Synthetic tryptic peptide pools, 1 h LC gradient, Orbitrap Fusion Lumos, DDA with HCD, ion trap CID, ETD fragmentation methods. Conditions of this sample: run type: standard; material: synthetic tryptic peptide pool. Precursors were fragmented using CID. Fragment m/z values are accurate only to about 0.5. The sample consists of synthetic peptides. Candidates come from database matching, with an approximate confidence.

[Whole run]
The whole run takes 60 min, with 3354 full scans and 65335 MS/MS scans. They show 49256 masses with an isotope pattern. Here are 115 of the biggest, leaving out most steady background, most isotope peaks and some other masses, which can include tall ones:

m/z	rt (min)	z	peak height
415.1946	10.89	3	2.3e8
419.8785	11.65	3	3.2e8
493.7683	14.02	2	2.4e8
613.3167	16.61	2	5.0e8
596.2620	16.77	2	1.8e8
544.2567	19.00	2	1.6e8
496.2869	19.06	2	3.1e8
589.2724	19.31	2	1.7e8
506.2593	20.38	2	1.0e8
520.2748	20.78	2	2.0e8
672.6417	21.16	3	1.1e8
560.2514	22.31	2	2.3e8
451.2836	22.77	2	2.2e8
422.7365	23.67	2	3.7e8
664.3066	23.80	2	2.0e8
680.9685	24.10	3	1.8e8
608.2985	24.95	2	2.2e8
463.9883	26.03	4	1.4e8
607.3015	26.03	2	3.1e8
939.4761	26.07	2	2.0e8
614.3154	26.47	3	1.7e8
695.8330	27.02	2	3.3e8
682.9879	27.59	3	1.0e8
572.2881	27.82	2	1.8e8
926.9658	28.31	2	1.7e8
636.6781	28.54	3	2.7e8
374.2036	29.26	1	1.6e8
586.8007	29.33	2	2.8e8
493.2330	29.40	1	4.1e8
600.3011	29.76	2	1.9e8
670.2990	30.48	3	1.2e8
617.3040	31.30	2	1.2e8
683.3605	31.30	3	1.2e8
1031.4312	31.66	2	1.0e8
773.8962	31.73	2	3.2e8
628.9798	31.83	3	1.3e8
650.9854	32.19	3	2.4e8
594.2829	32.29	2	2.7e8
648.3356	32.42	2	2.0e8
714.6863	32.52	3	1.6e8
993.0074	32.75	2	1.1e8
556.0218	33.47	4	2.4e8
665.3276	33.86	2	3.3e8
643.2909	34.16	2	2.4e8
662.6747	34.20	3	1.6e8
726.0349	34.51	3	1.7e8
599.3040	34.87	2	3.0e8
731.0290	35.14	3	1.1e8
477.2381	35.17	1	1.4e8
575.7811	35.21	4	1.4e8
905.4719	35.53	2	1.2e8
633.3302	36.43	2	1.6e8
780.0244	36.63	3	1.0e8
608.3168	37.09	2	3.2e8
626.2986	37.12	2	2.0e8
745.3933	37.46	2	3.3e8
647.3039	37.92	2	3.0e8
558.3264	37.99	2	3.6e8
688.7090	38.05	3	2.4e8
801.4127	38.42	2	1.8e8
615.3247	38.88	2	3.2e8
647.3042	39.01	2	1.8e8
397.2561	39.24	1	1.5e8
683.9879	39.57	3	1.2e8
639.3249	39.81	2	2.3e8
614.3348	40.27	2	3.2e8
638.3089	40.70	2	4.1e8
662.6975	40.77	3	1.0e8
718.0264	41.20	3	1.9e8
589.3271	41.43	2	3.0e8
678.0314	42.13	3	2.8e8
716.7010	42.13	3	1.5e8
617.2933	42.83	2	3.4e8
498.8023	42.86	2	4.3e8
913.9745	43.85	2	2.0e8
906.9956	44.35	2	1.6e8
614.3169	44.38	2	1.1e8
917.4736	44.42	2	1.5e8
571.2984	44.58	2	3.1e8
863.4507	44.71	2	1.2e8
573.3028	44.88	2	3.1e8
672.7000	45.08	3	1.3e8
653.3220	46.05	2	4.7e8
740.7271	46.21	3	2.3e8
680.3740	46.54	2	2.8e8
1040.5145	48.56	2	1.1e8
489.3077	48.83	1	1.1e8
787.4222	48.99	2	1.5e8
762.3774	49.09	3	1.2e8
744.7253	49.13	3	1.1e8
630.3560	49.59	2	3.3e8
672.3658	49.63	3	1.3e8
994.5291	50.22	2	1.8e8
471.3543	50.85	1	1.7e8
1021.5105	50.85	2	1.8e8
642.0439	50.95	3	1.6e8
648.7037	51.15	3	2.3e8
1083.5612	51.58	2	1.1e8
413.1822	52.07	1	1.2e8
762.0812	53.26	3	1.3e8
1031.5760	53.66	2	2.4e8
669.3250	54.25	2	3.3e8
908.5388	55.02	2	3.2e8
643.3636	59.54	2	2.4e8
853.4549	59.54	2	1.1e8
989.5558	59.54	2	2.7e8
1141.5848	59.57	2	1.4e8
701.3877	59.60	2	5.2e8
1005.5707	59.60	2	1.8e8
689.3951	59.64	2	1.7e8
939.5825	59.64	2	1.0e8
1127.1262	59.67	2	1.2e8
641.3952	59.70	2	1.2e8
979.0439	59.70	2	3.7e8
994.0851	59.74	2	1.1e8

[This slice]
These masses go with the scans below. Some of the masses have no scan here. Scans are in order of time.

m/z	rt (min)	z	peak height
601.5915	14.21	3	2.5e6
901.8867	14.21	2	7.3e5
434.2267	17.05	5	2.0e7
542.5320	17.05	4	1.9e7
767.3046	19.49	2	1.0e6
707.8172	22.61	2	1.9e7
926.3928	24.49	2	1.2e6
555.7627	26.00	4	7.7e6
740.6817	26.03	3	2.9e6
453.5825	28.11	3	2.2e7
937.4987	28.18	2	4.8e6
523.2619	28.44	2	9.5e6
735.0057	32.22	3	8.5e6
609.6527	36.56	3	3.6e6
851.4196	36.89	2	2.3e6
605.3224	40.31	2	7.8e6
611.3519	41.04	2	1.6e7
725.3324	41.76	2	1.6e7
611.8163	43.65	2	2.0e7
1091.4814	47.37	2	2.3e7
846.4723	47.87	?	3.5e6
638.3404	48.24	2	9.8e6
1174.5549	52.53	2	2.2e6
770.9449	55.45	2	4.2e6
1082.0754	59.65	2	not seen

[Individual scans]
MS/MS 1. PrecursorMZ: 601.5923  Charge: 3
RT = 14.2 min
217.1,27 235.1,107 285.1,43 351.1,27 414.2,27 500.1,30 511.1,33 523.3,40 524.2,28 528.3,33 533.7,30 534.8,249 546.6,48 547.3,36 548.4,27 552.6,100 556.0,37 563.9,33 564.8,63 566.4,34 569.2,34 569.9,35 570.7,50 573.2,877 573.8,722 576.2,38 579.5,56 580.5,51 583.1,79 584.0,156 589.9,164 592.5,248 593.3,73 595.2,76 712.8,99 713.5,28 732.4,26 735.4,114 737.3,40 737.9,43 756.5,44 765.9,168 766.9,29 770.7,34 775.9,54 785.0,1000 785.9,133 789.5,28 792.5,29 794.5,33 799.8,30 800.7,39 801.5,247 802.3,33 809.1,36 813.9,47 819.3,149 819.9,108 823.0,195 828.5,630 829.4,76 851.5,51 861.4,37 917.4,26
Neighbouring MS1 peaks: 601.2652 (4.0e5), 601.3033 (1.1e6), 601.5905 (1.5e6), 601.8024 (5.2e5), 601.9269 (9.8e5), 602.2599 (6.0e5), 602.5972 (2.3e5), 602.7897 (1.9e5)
Likeliest peptide: TGGYGSHSEVQHNDVSE (very high, 99%)
Marked peaks: 217.1 -> y2-H2O, 235.1 -> y2, 523.3 -> b6, 552.6 -> b11^2 or b16^3, 712.8 -> y13^2, 735.4 -> b14^2, 785.0 -> b15^2, 794.5 -> y14^2, 819.3 -> b16-H2O^2, 823.0 -> y15^2, 828.5 -> y7 or b16^2, 851.5 -> y16^2

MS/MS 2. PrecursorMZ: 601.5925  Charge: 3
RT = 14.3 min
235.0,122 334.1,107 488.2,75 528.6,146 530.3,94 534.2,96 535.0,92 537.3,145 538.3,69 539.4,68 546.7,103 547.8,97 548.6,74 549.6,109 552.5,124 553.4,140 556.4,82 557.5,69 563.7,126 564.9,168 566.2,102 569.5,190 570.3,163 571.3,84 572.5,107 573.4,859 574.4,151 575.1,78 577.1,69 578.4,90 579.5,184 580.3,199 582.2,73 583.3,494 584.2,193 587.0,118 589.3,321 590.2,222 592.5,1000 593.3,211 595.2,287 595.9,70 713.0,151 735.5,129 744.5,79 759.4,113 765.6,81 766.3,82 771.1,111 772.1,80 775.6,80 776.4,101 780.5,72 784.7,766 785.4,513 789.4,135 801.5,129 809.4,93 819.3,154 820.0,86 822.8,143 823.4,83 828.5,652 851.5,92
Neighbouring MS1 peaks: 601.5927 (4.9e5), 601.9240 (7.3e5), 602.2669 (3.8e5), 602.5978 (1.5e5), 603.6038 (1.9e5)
Same precursor as scan 1 and at about the same time. The peaks in common include scan 1's b14^2, b15^2, y2, y13^2, y15^2 and y16^2.
Likeliest peptide: TGGYGSHSEVQHNDVSE (very high, 99%)
Marked peaks: 235.0 -> y2, 334.1 -> y3, 488.2 -> b10^2, 552.5 -> b11^2, 572.5 -> y10^2, 595.9 -> precursor-H2O^3, 713.0 -> y13^2, 735.5 -> b14^2, 784.7 -> b15^2, 822.8 -> y15^2, 828.5 -> b16^2 or y7, 851.5 -> y16^2

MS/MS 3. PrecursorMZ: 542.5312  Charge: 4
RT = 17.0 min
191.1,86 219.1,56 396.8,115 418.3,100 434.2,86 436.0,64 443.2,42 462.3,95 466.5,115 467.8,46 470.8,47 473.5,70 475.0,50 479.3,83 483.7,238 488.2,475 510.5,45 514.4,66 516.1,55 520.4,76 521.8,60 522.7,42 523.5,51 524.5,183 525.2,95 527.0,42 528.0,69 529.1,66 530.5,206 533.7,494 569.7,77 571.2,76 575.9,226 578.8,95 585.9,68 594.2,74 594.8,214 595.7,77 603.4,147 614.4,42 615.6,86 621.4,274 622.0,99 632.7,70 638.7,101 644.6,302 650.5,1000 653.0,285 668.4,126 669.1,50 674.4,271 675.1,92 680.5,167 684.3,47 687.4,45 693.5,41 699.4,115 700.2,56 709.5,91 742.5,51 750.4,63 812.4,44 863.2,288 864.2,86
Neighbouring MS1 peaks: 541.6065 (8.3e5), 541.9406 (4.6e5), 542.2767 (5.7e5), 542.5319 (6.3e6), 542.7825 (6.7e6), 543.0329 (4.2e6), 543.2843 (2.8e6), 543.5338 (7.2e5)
Likeliest peptide: AFSHGSYLVQHQKIHTGEK (very high, 99%)
Marked peaks: 191.1 -> a2, 219.1 -> b2, 434.2 -> y4, 443.2 -> b4, 571.2 -> y5, 575.9 -> y15^3, 578.8 -> b15^3, 603.4 -> y10^2, 614.4 -> b11^2, 650.5 -> y17^3, 653.0 -> y11^2, 684.3 -> y6, 709.5 -> y12^2, 742.5 -> b13^2, 750.4 -> b7, 812.4 -> y7, 863.2 -> y15^2

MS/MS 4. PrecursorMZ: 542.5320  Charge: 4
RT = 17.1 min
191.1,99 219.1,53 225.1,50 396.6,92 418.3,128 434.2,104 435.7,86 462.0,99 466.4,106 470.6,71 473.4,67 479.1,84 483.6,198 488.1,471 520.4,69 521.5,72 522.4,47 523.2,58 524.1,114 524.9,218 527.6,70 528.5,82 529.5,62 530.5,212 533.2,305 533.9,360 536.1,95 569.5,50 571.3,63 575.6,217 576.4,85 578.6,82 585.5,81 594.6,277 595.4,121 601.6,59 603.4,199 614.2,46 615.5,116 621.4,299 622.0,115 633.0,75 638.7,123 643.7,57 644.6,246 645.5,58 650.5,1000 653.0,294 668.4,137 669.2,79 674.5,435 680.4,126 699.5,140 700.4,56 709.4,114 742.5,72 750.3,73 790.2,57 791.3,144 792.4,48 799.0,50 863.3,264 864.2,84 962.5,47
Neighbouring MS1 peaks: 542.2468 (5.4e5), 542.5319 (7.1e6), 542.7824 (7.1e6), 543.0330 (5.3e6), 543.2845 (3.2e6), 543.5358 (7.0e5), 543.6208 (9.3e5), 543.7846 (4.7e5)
Same precursor as scan 3 and at about the same time. Recurring here: scan 3's b11^2, b13^2, y4, y5, y10^2, y11^2, y12^2 and y17^3.
Likeliest peptide: AFSHGSYLVQHQKIHTGEK (very high, 99%)
Marked peaks: 191.1 -> a2, 219.1 -> b2, 434.2 -> y4, 533.2 -> b14^3, 571.3 -> y5, 603.4 -> y10^2, 614.2 -> b11^2, 650.5 -> y17^3, 653.0 -> y11^2, 674.5 -> b18^3, 699.5 -> y18^3, 709.4 -> y12^2, 742.5 -> b13^2, 750.3 -> b7, 791.3 -> y13^2, 799.0 -> b14^2, 863.3 -> b8 or y15^2, 962.5 -> b9

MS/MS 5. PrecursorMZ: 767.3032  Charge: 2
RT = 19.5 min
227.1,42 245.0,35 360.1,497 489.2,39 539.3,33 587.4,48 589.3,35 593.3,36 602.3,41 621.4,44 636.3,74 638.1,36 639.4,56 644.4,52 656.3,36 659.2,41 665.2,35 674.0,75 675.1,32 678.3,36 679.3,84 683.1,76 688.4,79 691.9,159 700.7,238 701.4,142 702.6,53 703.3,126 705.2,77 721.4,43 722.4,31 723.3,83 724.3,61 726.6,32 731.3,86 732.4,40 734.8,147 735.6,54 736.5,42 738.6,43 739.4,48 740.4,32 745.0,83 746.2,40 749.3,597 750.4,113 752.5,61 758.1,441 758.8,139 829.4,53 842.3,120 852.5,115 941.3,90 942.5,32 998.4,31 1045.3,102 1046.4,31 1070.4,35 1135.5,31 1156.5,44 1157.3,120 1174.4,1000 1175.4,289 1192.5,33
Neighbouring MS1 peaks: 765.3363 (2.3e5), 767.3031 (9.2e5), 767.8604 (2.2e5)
Likeliest peptide: ASSMSEVHTDEPED (very high, 99%)
Marked peaks: 245.0 -> y2-H2O, 360.1 -> y3, 489.2 -> y4, 593.3 -> b6, 679.3 -> y12-H2O^2, 691.9 -> b13-H2O^2, 700.7 -> b13^2, 705.2 -> y6, 758.1 -> precursor-H2O^2, 829.4 -> b8, 842.3 -> y7, 941.3 -> y8, 942.5 -> y8 isotope, 1045.3 -> b10, 1046.4 -> b10 isotope, 1070.4 -> y9, 1156.5 -> b11-H2O, 1157.3 -> y10, 1174.4 -> b11, 1175.4 -> b11 isotope

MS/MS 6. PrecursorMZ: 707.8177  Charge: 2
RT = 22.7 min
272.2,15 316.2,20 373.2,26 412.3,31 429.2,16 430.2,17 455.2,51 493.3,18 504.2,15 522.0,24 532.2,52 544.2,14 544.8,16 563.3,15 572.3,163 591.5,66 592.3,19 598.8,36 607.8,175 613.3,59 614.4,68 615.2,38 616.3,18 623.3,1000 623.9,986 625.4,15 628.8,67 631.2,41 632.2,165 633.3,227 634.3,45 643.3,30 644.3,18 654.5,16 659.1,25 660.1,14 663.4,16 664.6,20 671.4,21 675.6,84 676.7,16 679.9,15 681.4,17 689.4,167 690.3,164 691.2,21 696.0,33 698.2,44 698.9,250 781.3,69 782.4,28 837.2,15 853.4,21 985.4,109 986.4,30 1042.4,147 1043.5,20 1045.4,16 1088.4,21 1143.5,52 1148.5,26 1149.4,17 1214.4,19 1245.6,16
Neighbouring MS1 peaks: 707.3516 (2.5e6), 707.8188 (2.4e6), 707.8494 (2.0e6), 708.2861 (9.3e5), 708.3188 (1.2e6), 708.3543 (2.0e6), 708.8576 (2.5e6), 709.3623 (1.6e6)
Likeliest peptide: SLATGPEQSDIC(+57.02)H (very high, 99%)
Marked peaks: 316.2 -> y2, 373.2 -> b4, 412.3 -> b5-H2O, 522.0 -> y9^2, 572.3 -> y10^2, 607.8 -> y11^2, 613.3 -> y5-H2O, 631.2 -> y5, 664.6 -> y12^2, 698.9 -> precursor-H2O^2, 853.4 -> b9-H2O, 985.4 -> y8, 1042.4 -> y9, 1043.5 -> y9 isotope, 1143.5 -> y10

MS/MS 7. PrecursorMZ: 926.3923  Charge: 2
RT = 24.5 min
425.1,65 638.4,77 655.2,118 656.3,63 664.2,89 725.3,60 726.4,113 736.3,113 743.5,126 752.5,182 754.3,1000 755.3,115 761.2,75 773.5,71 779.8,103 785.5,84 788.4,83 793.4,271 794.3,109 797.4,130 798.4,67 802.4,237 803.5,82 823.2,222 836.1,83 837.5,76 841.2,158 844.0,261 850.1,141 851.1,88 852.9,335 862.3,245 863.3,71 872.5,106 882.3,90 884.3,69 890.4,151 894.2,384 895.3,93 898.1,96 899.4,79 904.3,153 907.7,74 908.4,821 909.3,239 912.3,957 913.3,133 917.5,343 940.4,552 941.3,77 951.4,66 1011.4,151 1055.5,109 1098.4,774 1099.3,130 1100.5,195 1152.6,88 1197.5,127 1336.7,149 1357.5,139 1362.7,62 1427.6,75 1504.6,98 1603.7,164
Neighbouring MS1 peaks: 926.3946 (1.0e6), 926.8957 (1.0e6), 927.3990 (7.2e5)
Likeliest peptide: HSEATEVSVC(+57.02)QEM(+15.99)VTE (very high, 99%)
Marked peaks: 425.1 -> b4, 655.2 -> b6, 656.3 -> b6 isotope, 736.3 -> b7-H2O, 754.3 -> b7, 755.3 -> b7 isotope, 802.4 -> b14^2, 823.2 -> b8-H2O, 841.2 -> b8, 852.9 -> b15^2, 912.3 -> y7, 913.3 -> y7 isotope, 917.5 -> precursor-H2O^2, 940.4 -> b9, 941.3 -> b9 isotope, 1011.4 -> y8, 1098.4 -> y9, 1099.3 -> y9 isotope, 1100.5 -> b10, 1197.5 -> y10, 1357.5 -> b12, 1427.6 -> y12, 1504.6 -> b13, 1603.7 -> b14

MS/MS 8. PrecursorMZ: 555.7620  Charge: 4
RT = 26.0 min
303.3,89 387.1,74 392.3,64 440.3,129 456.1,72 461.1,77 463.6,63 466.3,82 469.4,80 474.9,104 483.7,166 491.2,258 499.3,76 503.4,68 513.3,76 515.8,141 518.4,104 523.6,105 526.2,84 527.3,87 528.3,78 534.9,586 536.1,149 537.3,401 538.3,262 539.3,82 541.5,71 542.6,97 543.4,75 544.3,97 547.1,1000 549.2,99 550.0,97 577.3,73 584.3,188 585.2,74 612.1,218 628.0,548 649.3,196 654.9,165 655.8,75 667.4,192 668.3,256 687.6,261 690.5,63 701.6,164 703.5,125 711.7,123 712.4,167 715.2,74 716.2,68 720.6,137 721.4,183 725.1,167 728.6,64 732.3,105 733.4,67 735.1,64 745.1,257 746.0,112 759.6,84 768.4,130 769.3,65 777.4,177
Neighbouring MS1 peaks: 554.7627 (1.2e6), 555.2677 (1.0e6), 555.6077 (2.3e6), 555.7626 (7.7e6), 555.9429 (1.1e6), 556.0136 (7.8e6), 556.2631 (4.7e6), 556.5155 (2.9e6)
Likeliest peptide: C(+57.02)PEC(+57.02)GKSFSVSSNLINHQR (very high, 99%)
Marked peaks: 303.3 -> y2, 387.1 -> b3, 440.3 -> y3, 483.7 -> b8^2, 527.3 -> b9^2, 534.9 -> y9^2, 537.3 -> y4-NH3, 547.1 -> b4, 584.3 -> y10^2, 628.0 -> y11^2, 667.4 -> y5, 701.6 -> y12^2, 732.3 -> b6, 745.1 -> y13^2, 777.4 -> b14^2

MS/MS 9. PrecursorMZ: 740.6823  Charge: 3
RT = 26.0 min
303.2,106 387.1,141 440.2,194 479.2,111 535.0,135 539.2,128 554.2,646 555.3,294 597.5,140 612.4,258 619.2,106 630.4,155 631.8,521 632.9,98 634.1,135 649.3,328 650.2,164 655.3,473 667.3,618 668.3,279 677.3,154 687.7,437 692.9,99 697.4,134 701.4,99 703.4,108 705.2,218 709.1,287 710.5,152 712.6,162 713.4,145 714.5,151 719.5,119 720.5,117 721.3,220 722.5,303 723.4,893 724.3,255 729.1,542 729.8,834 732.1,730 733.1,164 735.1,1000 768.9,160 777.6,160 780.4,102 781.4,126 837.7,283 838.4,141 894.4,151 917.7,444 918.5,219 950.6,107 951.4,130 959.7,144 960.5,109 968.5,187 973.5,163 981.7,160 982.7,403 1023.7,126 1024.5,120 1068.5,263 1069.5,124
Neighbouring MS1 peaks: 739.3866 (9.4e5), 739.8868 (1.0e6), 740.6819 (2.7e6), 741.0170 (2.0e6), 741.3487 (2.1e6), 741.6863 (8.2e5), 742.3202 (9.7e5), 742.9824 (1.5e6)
The same neutral mass as scan 8, at another charge and at about the same time. Recurring here: that scan's b3, b6, b14^2, y2, y3, y5, y9^2 and y12^2.
Likeliest peptide: C(+57.02)PEC(+57.02)GKSFSVSSNLINHQR (very high, 99%)
Marked peaks: 303.2 -> y2, 387.1 -> b3, 440.2 -> y3, 535.0 -> y9^2, 554.2 -> y4, 555.3 -> y4 isotope, 649.3 -> y5-H2O, 650.2 -> y5-H2O isotope, 667.3 -> y5, 668.3 -> y5 isotope, 687.7 -> y18^3, 701.4 -> y12^2, 721.3 -> b13^2, 732.1 -> b6, 733.1 -> b6 isotope, 777.6 -> b14^2, 780.4 -> y6, 837.7 -> y15^2, 894.4 -> y7, 917.7 -> y16^2, 959.7 -> b17^2, 1023.7 -> b18^2, 1068.5 -> y9, 1069.5 -> y9 isotope

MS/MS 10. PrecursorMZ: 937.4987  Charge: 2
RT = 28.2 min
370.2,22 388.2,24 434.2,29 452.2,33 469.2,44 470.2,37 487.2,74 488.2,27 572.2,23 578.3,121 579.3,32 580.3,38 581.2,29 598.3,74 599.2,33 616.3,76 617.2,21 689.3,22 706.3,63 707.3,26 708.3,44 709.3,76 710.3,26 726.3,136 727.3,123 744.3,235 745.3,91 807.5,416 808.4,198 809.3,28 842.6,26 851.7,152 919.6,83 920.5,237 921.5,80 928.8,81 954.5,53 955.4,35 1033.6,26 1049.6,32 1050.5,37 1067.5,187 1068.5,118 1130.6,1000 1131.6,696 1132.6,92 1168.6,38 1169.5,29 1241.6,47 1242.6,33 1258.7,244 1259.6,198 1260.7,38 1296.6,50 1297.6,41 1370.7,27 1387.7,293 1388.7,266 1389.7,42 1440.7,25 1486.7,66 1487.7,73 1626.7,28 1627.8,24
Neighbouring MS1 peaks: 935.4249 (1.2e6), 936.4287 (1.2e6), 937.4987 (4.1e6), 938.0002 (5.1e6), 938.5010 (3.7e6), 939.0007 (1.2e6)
Likeliest peptide: TASQVEQPIITQGSSVTK (very high, 99%)
Marked peaks: 370.2 -> b4-H2O, 388.2 -> b4, 434.2 -> y4, 469.2 -> b5-H2O, 487.2 -> b5, 488.2 -> b5 isotope, 578.3 -> y6, 579.3 -> y6 isotope, 598.3 -> b6-H2O, 616.3 -> b6, 617.2 -> b6 isotope, 689.3 -> y7-NH3, 706.3 -> y7, 707.3 -> y7 isotope, 726.3 -> b7-H2O, 744.3 -> b7, 745.3 -> b7 isotope, 807.5 -> y8, 808.4 -> y8 isotope, 851.7 -> y16^2, 920.5 -> y9, 921.5 -> y9 isotope, 928.8 -> precursor-H2O^2, 954.5 -> b9, 955.4 -> b9 isotope, 1033.6 -> y10, 1049.6 -> b10-H2O, 1050.5 -> b10-NH3, 1067.5 -> b10, 1068.5 -> b10 isotope, 1130.6 -> y11, 1131.6 -> y11 isotope, 1168.6 -> b11, 1169.5 -> b11 isotope, 1241.6 -> y12-NH3, 1242.6 -> y12-NH3 isotope, 1258.7 -> y12, 1259.6 -> y12 isotope, 1296.6 -> b12, 1297.6 -> b12 isotope, 1370.7 -> y13-NH3, 1387.7 -> y13, 1388.7 -> y13 isotope, 1440.7 -> b14, 1486.7 -> y14, 1487.7 -> y14 isotope, 1626.7 -> b16, 1627.8 -> b16 isotope

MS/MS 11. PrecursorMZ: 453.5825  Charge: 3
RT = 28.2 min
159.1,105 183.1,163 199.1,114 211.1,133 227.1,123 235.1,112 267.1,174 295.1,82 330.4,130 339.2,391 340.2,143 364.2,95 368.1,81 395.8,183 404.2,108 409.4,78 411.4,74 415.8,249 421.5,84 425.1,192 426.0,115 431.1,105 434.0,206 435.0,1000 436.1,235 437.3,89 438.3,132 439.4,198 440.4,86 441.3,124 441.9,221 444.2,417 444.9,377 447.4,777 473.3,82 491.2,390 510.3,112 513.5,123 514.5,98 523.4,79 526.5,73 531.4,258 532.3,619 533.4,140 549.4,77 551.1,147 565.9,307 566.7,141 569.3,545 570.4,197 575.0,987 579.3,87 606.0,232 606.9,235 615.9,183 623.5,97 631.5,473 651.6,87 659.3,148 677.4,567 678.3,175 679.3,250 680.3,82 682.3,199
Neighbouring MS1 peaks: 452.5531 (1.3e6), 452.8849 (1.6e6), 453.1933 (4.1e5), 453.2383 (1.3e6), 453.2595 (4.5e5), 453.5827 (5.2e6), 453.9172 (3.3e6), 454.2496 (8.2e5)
Likeliest peptide: PLESAAIWSKEK (very high, 99%)
Marked peaks: 159.1 -> imm. W, 183.1 -> a2, 211.1 -> b2, 339.2 -> y5^2, 395.8 -> y6^2, 404.2 -> y3, 435.0 -> b8^2, 491.2 -> y4, 510.3 -> y9^2, 569.3 -> b6, 570.4 -> b6 isotope, 575.0 -> y10^2, 606.9 -> b11^2, 631.5 -> y11^2, 677.4 -> y5, 678.3 -> y5 isotope, 682.3 -> b7

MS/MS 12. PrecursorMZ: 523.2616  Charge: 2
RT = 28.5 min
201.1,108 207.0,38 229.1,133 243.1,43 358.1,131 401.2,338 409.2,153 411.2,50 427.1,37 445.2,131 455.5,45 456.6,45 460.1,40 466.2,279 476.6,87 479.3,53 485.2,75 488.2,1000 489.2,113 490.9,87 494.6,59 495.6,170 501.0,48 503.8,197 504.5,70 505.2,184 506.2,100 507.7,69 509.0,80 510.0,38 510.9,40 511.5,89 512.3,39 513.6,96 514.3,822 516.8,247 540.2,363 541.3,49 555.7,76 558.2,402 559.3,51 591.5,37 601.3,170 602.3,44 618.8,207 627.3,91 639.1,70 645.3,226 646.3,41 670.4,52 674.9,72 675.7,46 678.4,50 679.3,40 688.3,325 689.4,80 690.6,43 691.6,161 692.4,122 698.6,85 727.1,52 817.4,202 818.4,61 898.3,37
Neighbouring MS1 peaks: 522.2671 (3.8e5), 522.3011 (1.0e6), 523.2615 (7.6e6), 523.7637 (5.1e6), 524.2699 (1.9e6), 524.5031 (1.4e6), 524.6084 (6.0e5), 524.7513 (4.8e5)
Likeliest peptide: DLESLSPRE (very high, 99%)
Marked peaks: 201.1 -> a2, 229.1 -> b2, 358.1 -> b3, 401.2 -> y3, 409.2 -> y7^2, 427.1 -> b4-H2O, 445.2 -> b4, 488.2 -> y4, 489.2 -> y4 isotope, 514.3 -> precursor-H2O^2, 540.2 -> b5-H2O, 541.3 -> b5-H2O isotope, 558.2 -> b5, 559.3 -> b5 isotope, 601.3 -> y5, 602.3 -> y5 isotope, 627.3 -> b6-H2O, 645.3 -> b6, 646.3 -> b6 isotope, 670.4 -> y6-H2O, 688.3 -> y6, 689.4 -> y6 isotope, 817.4 -> y7, 818.4 -> y7 isotope

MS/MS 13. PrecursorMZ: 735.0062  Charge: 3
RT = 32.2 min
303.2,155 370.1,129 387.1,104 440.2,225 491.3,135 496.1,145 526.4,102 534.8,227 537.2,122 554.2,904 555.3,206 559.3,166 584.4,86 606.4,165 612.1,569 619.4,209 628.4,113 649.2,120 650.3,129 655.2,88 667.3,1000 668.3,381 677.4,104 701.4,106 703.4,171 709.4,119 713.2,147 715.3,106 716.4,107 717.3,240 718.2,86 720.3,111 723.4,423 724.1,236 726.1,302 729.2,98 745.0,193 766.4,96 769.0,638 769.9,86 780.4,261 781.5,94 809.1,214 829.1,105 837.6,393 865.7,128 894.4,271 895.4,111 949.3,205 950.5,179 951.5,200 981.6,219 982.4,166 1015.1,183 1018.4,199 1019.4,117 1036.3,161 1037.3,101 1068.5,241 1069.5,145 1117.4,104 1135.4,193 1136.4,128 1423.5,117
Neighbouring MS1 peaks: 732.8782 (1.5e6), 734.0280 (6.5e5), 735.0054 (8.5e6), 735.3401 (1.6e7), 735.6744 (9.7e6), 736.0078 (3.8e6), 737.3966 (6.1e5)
Relative to scan 8, this peptide measures about 17.02 Da lighter. Recurring here: scan 8's y2, y3, y5, y9^2, y10^2, y12^2 and y13^2. Shifted by that mass, divided by the ion's charge: that scan's b3 to 370.1, b6 to 715.3, b14^2 to 769.0.
Likeliest peptide: C(+39.99)PEC(+57.02)GKSFSVSSNLINHQR (moderate, 70%)
Marked peaks: 303.2 -> y2, 370.1 -> b3, 440.2 -> y3, 534.8 -> y9^2, 537.2 -> y4-NH3, 554.2 -> y4, 555.3 -> y4 isotope, 584.4 -> y10^2, 612.1 -> y16^3 or b11^2, 650.3 -> y5-NH3, 655.2 -> b12^2 or y17^3, 667.3 -> y5, 668.3 -> y5 isotope, 701.4 -> y12^2, 703.4 -> b13-H2O^2, 715.3 -> b6, 729.2 -> precursor-H2O^3, 745.0 -> y13^2, 769.0 -> b14^2, 780.4 -> y6, 781.5 -> y6 isotope, 809.1 -> y14^2, 837.6 -> y15^2, 894.4 -> y7, 895.4 -> y7 isotope, 949.3 -> b8, 981.6 -> y8, 982.4 -> y8 isotope, 1015.1 -> b18^2, 1018.4 -> b9-H2O, 1019.4 -> b9-H2O isotope, 1036.3 -> b9, 1037.3 -> b9 isotope, 1068.5 -> y9, 1069.5 -> y9 isotope, 1117.4 -> b10-H2O, 1135.4 -> b10, 1136.4 -> b10 isotope, 1423.5 -> b13

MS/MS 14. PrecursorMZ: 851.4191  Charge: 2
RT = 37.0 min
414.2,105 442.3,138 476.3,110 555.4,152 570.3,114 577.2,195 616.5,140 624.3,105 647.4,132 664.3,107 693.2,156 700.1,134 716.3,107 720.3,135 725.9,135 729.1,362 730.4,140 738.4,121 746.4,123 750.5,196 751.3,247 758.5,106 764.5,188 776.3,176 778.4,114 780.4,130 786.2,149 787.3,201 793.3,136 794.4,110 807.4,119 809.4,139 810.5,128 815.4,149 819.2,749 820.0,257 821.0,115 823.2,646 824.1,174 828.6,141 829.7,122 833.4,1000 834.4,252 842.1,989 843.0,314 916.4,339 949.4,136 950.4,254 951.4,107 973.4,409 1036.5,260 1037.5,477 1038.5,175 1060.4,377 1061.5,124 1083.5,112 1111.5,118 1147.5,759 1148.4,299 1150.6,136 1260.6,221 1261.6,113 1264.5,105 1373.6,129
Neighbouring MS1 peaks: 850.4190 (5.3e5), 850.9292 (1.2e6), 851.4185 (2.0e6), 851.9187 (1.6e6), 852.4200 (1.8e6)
Likeliest peptide: PSAWLSSGPELTGM(+15.99)PR (very high, 99%)
Marked peaks: 414.2 -> a4, 442.3 -> b4, 476.3 -> y4, 555.4 -> b5, 577.2 -> y5, 624.3 -> b6-H2O, 786.2 -> b8, 819.2 -> y7, 842.1 -> precursor-H2O^2, 916.4 -> y8, 973.4 -> y9, 1060.4 -> y10, 1061.5 -> y10 isotope, 1147.5 -> y11, 1148.4 -> y11 isotope, 1260.6 -> y12, 1261.6 -> y12 isotope

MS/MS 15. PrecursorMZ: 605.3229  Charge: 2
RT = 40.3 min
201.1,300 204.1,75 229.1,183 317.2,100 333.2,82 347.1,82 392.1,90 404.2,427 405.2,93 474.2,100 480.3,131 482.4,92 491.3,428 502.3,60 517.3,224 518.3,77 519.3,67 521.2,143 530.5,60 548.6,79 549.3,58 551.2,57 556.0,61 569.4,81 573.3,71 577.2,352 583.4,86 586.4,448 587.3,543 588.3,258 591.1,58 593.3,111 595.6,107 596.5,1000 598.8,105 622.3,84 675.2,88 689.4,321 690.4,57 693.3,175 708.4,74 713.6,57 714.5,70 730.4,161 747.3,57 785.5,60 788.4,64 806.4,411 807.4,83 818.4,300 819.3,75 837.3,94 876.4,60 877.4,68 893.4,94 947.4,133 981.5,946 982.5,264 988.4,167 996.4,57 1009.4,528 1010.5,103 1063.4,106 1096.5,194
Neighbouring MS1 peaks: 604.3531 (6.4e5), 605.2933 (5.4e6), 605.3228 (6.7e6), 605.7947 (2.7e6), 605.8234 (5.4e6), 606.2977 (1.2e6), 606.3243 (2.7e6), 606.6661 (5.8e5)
Likeliest peptide: DIYETAISLGK (very high, 99%)
Marked peaks: 201.1 -> a2, 204.1 -> y2, 229.1 -> b2, 317.2 -> y3, 392.1 -> b3, 404.2 -> y4, 405.2 -> y4 isotope, 482.4 -> y9-H2O^2, 491.3 -> y9^2, 517.3 -> y5, 518.3 -> y5 isotope, 521.2 -> b4, 588.3 -> y6, 596.5 -> precursor-H2O^2, 622.3 -> b5, 675.2 -> b6-H2O, 689.4 -> y7, 690.4 -> y7 isotope, 693.3 -> b6, 788.4 -> b7-H2O, 806.4 -> b7, 807.4 -> b7 isotope, 818.4 -> y8, 819.3 -> y8 isotope, 876.4 -> b8-NH3, 893.4 -> b8, 981.5 -> y9, 982.5 -> y9 isotope, 988.4 -> b9-H2O, 1063.4 -> b10

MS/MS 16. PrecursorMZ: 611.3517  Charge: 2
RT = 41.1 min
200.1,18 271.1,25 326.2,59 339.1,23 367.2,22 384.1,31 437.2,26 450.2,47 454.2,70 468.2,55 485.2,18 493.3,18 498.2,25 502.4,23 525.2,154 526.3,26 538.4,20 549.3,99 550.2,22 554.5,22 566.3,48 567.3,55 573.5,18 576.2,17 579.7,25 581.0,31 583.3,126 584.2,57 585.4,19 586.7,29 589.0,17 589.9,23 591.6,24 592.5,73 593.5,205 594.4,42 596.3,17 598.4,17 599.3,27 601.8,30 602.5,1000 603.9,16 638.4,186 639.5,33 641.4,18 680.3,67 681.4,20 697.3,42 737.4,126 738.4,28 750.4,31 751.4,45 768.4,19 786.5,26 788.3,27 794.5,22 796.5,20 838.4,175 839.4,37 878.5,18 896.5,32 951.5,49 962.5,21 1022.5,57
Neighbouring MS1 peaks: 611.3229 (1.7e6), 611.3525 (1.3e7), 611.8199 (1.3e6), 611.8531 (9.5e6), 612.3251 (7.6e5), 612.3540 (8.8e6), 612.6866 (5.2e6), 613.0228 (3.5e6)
Likeliest peptide: QAALTVLAQGLH (very high, 99%)
Marked peaks: 200.1 -> b2, 271.1 -> b3, 326.2 -> y3, 367.2 -> b4-NH3, 384.1 -> b4, 437.2 -> y4-NH3, 454.2 -> y4, 468.2 -> b5-NH3, 485.2 -> b5, 525.2 -> y5, 526.3 -> y5 isotope, 566.3 -> b6-H2O, 567.3 -> b6-NH3, 602.5 -> precursor-H2O^2, 638.4 -> y6, 639.5 -> y6 isotope, 680.3 -> b7-NH3, 681.4 -> b7-NH3 isotope, 697.3 -> b7, 737.4 -> y7, 738.4 -> y7 isotope, 750.4 -> b8-H2O, 751.4 -> b8-NH3, 768.4 -> b8, 838.4 -> y8, 839.4 -> y8 isotope, 878.5 -> b9-H2O, 896.5 -> b9, 951.5 -> y9, 1022.5 -> y10

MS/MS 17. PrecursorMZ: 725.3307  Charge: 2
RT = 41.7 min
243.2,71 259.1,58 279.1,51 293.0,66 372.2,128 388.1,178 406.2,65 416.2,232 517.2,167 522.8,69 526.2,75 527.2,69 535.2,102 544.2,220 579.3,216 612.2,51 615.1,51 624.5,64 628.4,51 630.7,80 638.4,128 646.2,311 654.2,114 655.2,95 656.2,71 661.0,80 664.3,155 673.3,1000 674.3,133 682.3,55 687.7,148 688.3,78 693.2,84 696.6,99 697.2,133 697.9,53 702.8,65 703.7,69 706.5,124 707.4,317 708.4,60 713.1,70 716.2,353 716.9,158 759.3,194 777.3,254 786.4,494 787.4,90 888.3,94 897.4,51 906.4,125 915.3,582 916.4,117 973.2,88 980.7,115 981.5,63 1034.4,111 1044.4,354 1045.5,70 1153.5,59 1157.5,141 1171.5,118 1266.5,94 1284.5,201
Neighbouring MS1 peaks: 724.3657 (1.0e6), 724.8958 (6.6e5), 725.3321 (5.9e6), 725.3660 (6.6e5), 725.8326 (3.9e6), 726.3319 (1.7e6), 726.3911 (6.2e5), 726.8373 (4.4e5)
Likeliest peptide: EYLEEIEQHLM(+15.99) (very high, 99%)
Marked peaks: 279.1 -> y2, 293.0 -> b2, 388.1 -> b3-H2O, 406.2 -> b3, 416.2 -> y3, 517.2 -> b4-H2O, 522.8 -> y8^2, 526.2 -> y4-H2O, 535.2 -> b4, 544.2 -> y4, 579.3 -> y9^2, 646.2 -> b5-H2O, 664.3 -> b5, 673.3 -> y5, 674.3 -> y5 isotope, 716.2 -> precursor-H2O^2, 759.3 -> b6-H2O, 777.3 -> b6, 786.4 -> y6, 787.4 -> y6 isotope, 888.3 -> b7-H2O, 897.4 -> y7-H2O, 906.4 -> b7, 915.3 -> y7, 916.4 -> y7 isotope, 1034.4 -> b8, 1044.4 -> y8, 1045.5 -> y8 isotope, 1153.5 -> b9-H2O, 1157.5 -> y9, 1171.5 -> b9, 1266.5 -> b10-H2O, 1284.5 -> b10

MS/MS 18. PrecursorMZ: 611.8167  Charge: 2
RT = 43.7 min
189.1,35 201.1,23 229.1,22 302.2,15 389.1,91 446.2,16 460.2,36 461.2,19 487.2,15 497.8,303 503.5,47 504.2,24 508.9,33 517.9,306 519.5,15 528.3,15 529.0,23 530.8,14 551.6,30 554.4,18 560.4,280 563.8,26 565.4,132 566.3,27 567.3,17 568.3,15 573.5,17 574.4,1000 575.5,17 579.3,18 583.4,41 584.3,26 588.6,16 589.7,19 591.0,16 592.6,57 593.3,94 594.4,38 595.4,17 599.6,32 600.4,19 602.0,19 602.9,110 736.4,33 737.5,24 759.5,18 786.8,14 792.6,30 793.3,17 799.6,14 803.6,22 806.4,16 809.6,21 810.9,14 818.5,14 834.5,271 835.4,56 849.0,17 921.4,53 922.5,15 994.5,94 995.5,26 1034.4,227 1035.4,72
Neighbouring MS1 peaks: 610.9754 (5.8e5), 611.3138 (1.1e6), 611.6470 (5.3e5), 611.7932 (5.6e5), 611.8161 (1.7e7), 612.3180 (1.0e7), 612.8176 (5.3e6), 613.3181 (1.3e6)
Likeliest peptide: DLC(+57.02)PHLGQILG (very high, 99%)
Marked peaks: 189.1 -> y2, 201.1 -> a2, 229.1 -> b2, 389.1 -> b3, 497.8 -> y9^2, 517.9 -> b9^2, 565.4 -> b10-H2O^2, 574.4 -> b10^2, 602.9 -> precursor-H2O^2, 736.4 -> b6, 834.5 -> y8, 835.4 -> y8 isotope, 921.4 -> b8, 922.5 -> b8 isotope, 994.5 -> y9, 995.5 -> y9 isotope, 1034.4 -> b9, 1035.4 -> b9 isotope

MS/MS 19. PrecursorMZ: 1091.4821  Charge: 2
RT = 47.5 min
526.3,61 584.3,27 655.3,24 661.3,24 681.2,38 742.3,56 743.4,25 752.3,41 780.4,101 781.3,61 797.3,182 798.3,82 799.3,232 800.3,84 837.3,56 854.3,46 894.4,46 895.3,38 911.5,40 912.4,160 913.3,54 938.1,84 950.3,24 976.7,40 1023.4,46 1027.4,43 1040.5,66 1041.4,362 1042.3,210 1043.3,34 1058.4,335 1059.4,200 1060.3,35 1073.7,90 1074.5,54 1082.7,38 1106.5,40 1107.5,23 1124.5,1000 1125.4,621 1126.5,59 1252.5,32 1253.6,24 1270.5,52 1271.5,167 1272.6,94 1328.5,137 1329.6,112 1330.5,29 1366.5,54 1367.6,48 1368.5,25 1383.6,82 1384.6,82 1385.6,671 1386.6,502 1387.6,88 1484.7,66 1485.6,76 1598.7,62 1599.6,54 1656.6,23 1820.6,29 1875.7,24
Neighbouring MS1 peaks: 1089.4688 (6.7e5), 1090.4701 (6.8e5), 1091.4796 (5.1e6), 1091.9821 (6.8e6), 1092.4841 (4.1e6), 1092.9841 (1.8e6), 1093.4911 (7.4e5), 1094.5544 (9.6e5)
Likeliest peptide: FC(+57.02)FENVGGFPDLGSEYSTR (very high, 99%)
Marked peaks: 526.3 -> y4, 584.3 -> b4, 655.3 -> y5, 681.2 -> b5-NH3, 742.3 -> y6, 743.4 -> y6 isotope, 780.4 -> b6-NH3, 797.3 -> b6, 798.3 -> b6 isotope, 799.3 -> y7, 800.3 -> y7 isotope, 837.3 -> b7-NH3, 854.3 -> b7, 912.4 -> y8, 913.3 -> y8 isotope, 938.1 -> y17^2, 1027.4 -> y9, 1040.5 -> b9-H2O, 1041.4 -> b9-NH3, 1042.3 -> b9-NH3 isotope, 1058.4 -> b9, 1059.4 -> b9 isotope, 1106.5 -> y10-H2O, 1124.5 -> y10, 1125.4 -> y10 isotope, 1252.5 -> b11-H2O, 1253.6 -> b11-H2O isotope, 1270.5 -> b11, 1271.5 -> y11, 1272.6 -> y11 isotope, 1328.5 -> y12, 1329.6 -> y12 isotope, 1366.5 -> b12-NH3, 1383.6 -> b12, 1384.6 -> b12 isotope, 1385.6 -> y13, 1386.6 -> y13 isotope, 1484.7 -> y14, 1485.6 -> y14 isotope, 1598.7 -> y15, 1599.6 -> y15 isotope, 1656.6 -> b15

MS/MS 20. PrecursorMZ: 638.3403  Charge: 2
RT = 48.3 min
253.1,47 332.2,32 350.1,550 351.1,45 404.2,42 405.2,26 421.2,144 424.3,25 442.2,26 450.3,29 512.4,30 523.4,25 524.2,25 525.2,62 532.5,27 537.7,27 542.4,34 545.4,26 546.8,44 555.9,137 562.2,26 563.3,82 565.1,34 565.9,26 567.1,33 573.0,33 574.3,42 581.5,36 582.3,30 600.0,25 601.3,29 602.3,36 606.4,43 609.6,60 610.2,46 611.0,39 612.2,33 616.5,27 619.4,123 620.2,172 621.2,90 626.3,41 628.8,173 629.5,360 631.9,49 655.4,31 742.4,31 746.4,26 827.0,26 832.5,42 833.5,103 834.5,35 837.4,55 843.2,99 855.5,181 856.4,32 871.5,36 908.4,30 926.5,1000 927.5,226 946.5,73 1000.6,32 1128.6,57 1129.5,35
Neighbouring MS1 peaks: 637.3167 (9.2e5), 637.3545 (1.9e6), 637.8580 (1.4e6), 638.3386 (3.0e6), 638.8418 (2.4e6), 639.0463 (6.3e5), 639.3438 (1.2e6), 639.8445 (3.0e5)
Likeliest peptide: VSFAHLSLAPSF (very high, 99%)
Marked peaks: 253.1 -> y2, 332.2 -> y3-H2O, 350.1 -> y3, 351.1 -> y3 isotope, 421.2 -> y4, 542.4 -> b5, 555.9 -> b11^2, 629.5 -> precursor-H2O^2, 655.4 -> b6, 742.4 -> b7, 837.4 -> b8-H2O, 855.5 -> b8, 856.4 -> b8 isotope, 871.5 -> y8, 908.4 -> b9-H2O, 926.5 -> b9, 927.5 -> b9 isotope

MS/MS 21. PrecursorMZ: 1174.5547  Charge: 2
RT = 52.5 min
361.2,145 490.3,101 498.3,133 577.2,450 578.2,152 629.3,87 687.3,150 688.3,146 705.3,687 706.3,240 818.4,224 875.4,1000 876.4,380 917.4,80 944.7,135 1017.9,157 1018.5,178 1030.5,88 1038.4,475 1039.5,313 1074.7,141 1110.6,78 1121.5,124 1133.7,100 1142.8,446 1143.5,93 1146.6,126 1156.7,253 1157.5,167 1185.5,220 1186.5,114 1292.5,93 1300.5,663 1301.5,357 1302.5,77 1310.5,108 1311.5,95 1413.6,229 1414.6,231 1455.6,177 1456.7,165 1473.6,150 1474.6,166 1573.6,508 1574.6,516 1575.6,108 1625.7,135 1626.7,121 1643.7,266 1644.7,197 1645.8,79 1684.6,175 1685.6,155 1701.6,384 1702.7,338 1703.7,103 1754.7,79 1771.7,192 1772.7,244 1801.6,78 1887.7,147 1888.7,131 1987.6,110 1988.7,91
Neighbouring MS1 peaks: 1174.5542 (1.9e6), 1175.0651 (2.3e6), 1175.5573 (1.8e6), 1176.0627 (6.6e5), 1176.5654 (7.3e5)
Likeliest peptide: ISIFSVQC(+57.02)LDM(+15.99)YGIQSEWR (very high, 99%)
Marked peaks: 361.2 -> y2, 490.3 -> y3, 577.2 -> y4, 578.2 -> y4 isotope, 629.3 -> b6-H2O, 687.3 -> y5-H2O, 705.3 -> y5, 706.3 -> y5 isotope, 818.4 -> y6, 875.4 -> y7, 876.4 -> y7 isotope, 917.4 -> b8-H2O, 944.7 -> y15^2, 1017.9 -> y16^2, 1030.5 -> b9-H2O, 1038.4 -> y8, 1039.5 -> y8 isotope, 1074.7 -> y17^2, 1185.5 -> y9, 1186.5 -> y9 isotope, 1292.5 -> b11-H2O, 1300.5 -> y10, 1301.5 -> y10 isotope, 1310.5 -> b11, 1311.5 -> b11 isotope, 1413.6 -> y11, 1414.6 -> y11 isotope, 1455.6 -> b12-H2O, 1456.7 -> b12-H2O isotope, 1473.6 -> b12, 1474.6 -> b12 isotope, 1573.6 -> y12, 1574.6 -> y12 isotope, 1625.7 -> b14-H2O, 1643.7 -> b14, 1644.7 -> b14 isotope, 1684.6 -> y13-NH3, 1685.6 -> y13-NH3 isotope, 1701.6 -> y13, 1702.7 -> y13 isotope, 1754.7 -> b15-NH3, 1771.7 -> b15, 1772.7 -> b15 isotope, 1887.7 -> y15, 1888.7 -> y15 isotope

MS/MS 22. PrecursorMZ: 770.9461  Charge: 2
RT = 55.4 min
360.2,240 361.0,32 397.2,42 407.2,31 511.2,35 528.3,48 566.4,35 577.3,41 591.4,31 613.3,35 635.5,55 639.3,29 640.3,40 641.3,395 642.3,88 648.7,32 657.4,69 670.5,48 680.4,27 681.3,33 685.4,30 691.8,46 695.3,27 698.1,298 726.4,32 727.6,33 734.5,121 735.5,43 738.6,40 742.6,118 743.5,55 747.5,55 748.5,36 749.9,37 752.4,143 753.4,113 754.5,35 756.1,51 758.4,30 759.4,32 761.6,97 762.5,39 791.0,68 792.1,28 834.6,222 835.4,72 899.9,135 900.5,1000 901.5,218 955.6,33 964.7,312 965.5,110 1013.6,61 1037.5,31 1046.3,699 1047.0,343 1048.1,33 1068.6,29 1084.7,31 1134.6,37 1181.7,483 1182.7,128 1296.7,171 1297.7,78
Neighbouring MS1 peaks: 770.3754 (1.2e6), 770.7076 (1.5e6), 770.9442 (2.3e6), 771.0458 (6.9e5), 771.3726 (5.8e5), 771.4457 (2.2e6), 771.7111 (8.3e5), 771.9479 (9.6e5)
Likeliest peptide: PFDPAIPLLGIYPK (very high, 99%)
Marked peaks: 360.2 -> b3, 361.0 -> b3 isotope, 407.2 -> y3, 528.3 -> b5, 577.3 -> y5, 591.4 -> y11^2, 613.3 -> a6, 641.3 -> b6, 642.3 -> b6 isotope, 761.6 -> precursor-H2O^2, 900.5 -> y8, 901.5 -> y8 isotope, 1013.6 -> y9, 1084.7 -> y10, 1134.6 -> b11, 1181.7 -> y11, 1182.7 -> y11 isotope, 1296.7 -> y12, 1297.7 -> b12

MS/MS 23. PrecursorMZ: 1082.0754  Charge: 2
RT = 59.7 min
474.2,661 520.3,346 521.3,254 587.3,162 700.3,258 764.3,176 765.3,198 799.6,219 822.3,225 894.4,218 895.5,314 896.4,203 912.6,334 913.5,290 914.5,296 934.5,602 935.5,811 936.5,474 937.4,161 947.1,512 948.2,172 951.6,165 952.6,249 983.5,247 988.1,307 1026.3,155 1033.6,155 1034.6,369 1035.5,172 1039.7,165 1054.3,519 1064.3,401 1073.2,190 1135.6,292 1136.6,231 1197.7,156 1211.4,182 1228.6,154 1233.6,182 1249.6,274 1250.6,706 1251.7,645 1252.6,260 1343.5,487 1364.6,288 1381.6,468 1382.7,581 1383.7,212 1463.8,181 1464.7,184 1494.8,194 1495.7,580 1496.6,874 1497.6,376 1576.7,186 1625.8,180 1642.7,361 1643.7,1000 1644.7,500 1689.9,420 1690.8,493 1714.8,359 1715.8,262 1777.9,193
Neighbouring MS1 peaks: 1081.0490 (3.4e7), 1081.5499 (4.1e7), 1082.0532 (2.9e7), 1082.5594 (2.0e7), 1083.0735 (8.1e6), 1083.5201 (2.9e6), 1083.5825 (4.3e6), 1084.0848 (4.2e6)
Likeliest peptide: MTQEEYALLTAIVILSPDR (high, 90%)
Marked peaks: 474.2 -> y4, 587.3 -> y5, 700.3 -> y6, 764.3 -> b6-H2O, 765.3 -> b6-NH3, 799.6 -> y7, 894.4 -> y8-H2O, 895.5 -> y8-NH3, 896.4 -> y8-NH3 isotope, 912.6 -> y8, 983.5 -> y9, 1073.2 -> precursor-H2O^2, 1197.7 -> y11, 1233.6 -> b11-H2O, 1364.6 -> b12, 1381.6 -> y13, 1463.8 -> b13, 1464.7 -> b13 isotope, 1576.7 -> b14, 1689.9 -> b15, 1690.8 -> b15 isotope

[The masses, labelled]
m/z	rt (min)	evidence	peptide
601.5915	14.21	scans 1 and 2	TGGYGSHSEVQHNDVSE
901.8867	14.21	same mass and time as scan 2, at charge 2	TGGYGSHSEVQHNDVSE
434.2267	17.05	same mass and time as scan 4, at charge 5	AFSHGSYLVQHQKIHTGEK
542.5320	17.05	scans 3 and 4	AFSHGSYLVQHQKIHTGEK
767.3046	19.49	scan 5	ASSMSEVHTDEPED
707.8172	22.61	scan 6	SLATGPEQSDIC(+57.02)H
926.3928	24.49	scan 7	HSEATEVSVC(+57.02)QEM(+15.99)VTE
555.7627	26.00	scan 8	C(+57.02)PEC(+57.02)GKSFSVSSNLINHQR
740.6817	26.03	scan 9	C(+57.02)PEC(+57.02)GKSFSVSSNLINHQR
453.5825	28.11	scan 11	PLESAAIWSKEK
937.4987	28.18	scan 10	TASQVEQPIITQGSSVTK
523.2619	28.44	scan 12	DLESLSPRE
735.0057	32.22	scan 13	C(+39.99)PEC(+57.02)GKSFSVSSNLINHQR (uncertain)
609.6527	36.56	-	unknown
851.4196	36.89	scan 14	PSAWLSSGPELTGM(+15.99)PR
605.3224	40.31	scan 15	DIYETAISLGK
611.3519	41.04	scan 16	QAALTVLAQGLH
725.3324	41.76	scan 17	EYLEEIEQHLM(+15.99)
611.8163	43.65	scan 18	DLC(+57.02)PHLGQILG
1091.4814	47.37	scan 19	FC(+57.02)FENVGGFPDLGSEYSTR
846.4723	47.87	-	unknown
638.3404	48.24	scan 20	VSFAHLSLAPSF
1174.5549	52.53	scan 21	ISIFSVQC(+57.02)LDM(+15.99)YGIQSEWR
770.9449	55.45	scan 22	PFDPAIPLLGIYPK
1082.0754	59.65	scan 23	MTQEEYALLTAIVILSPDR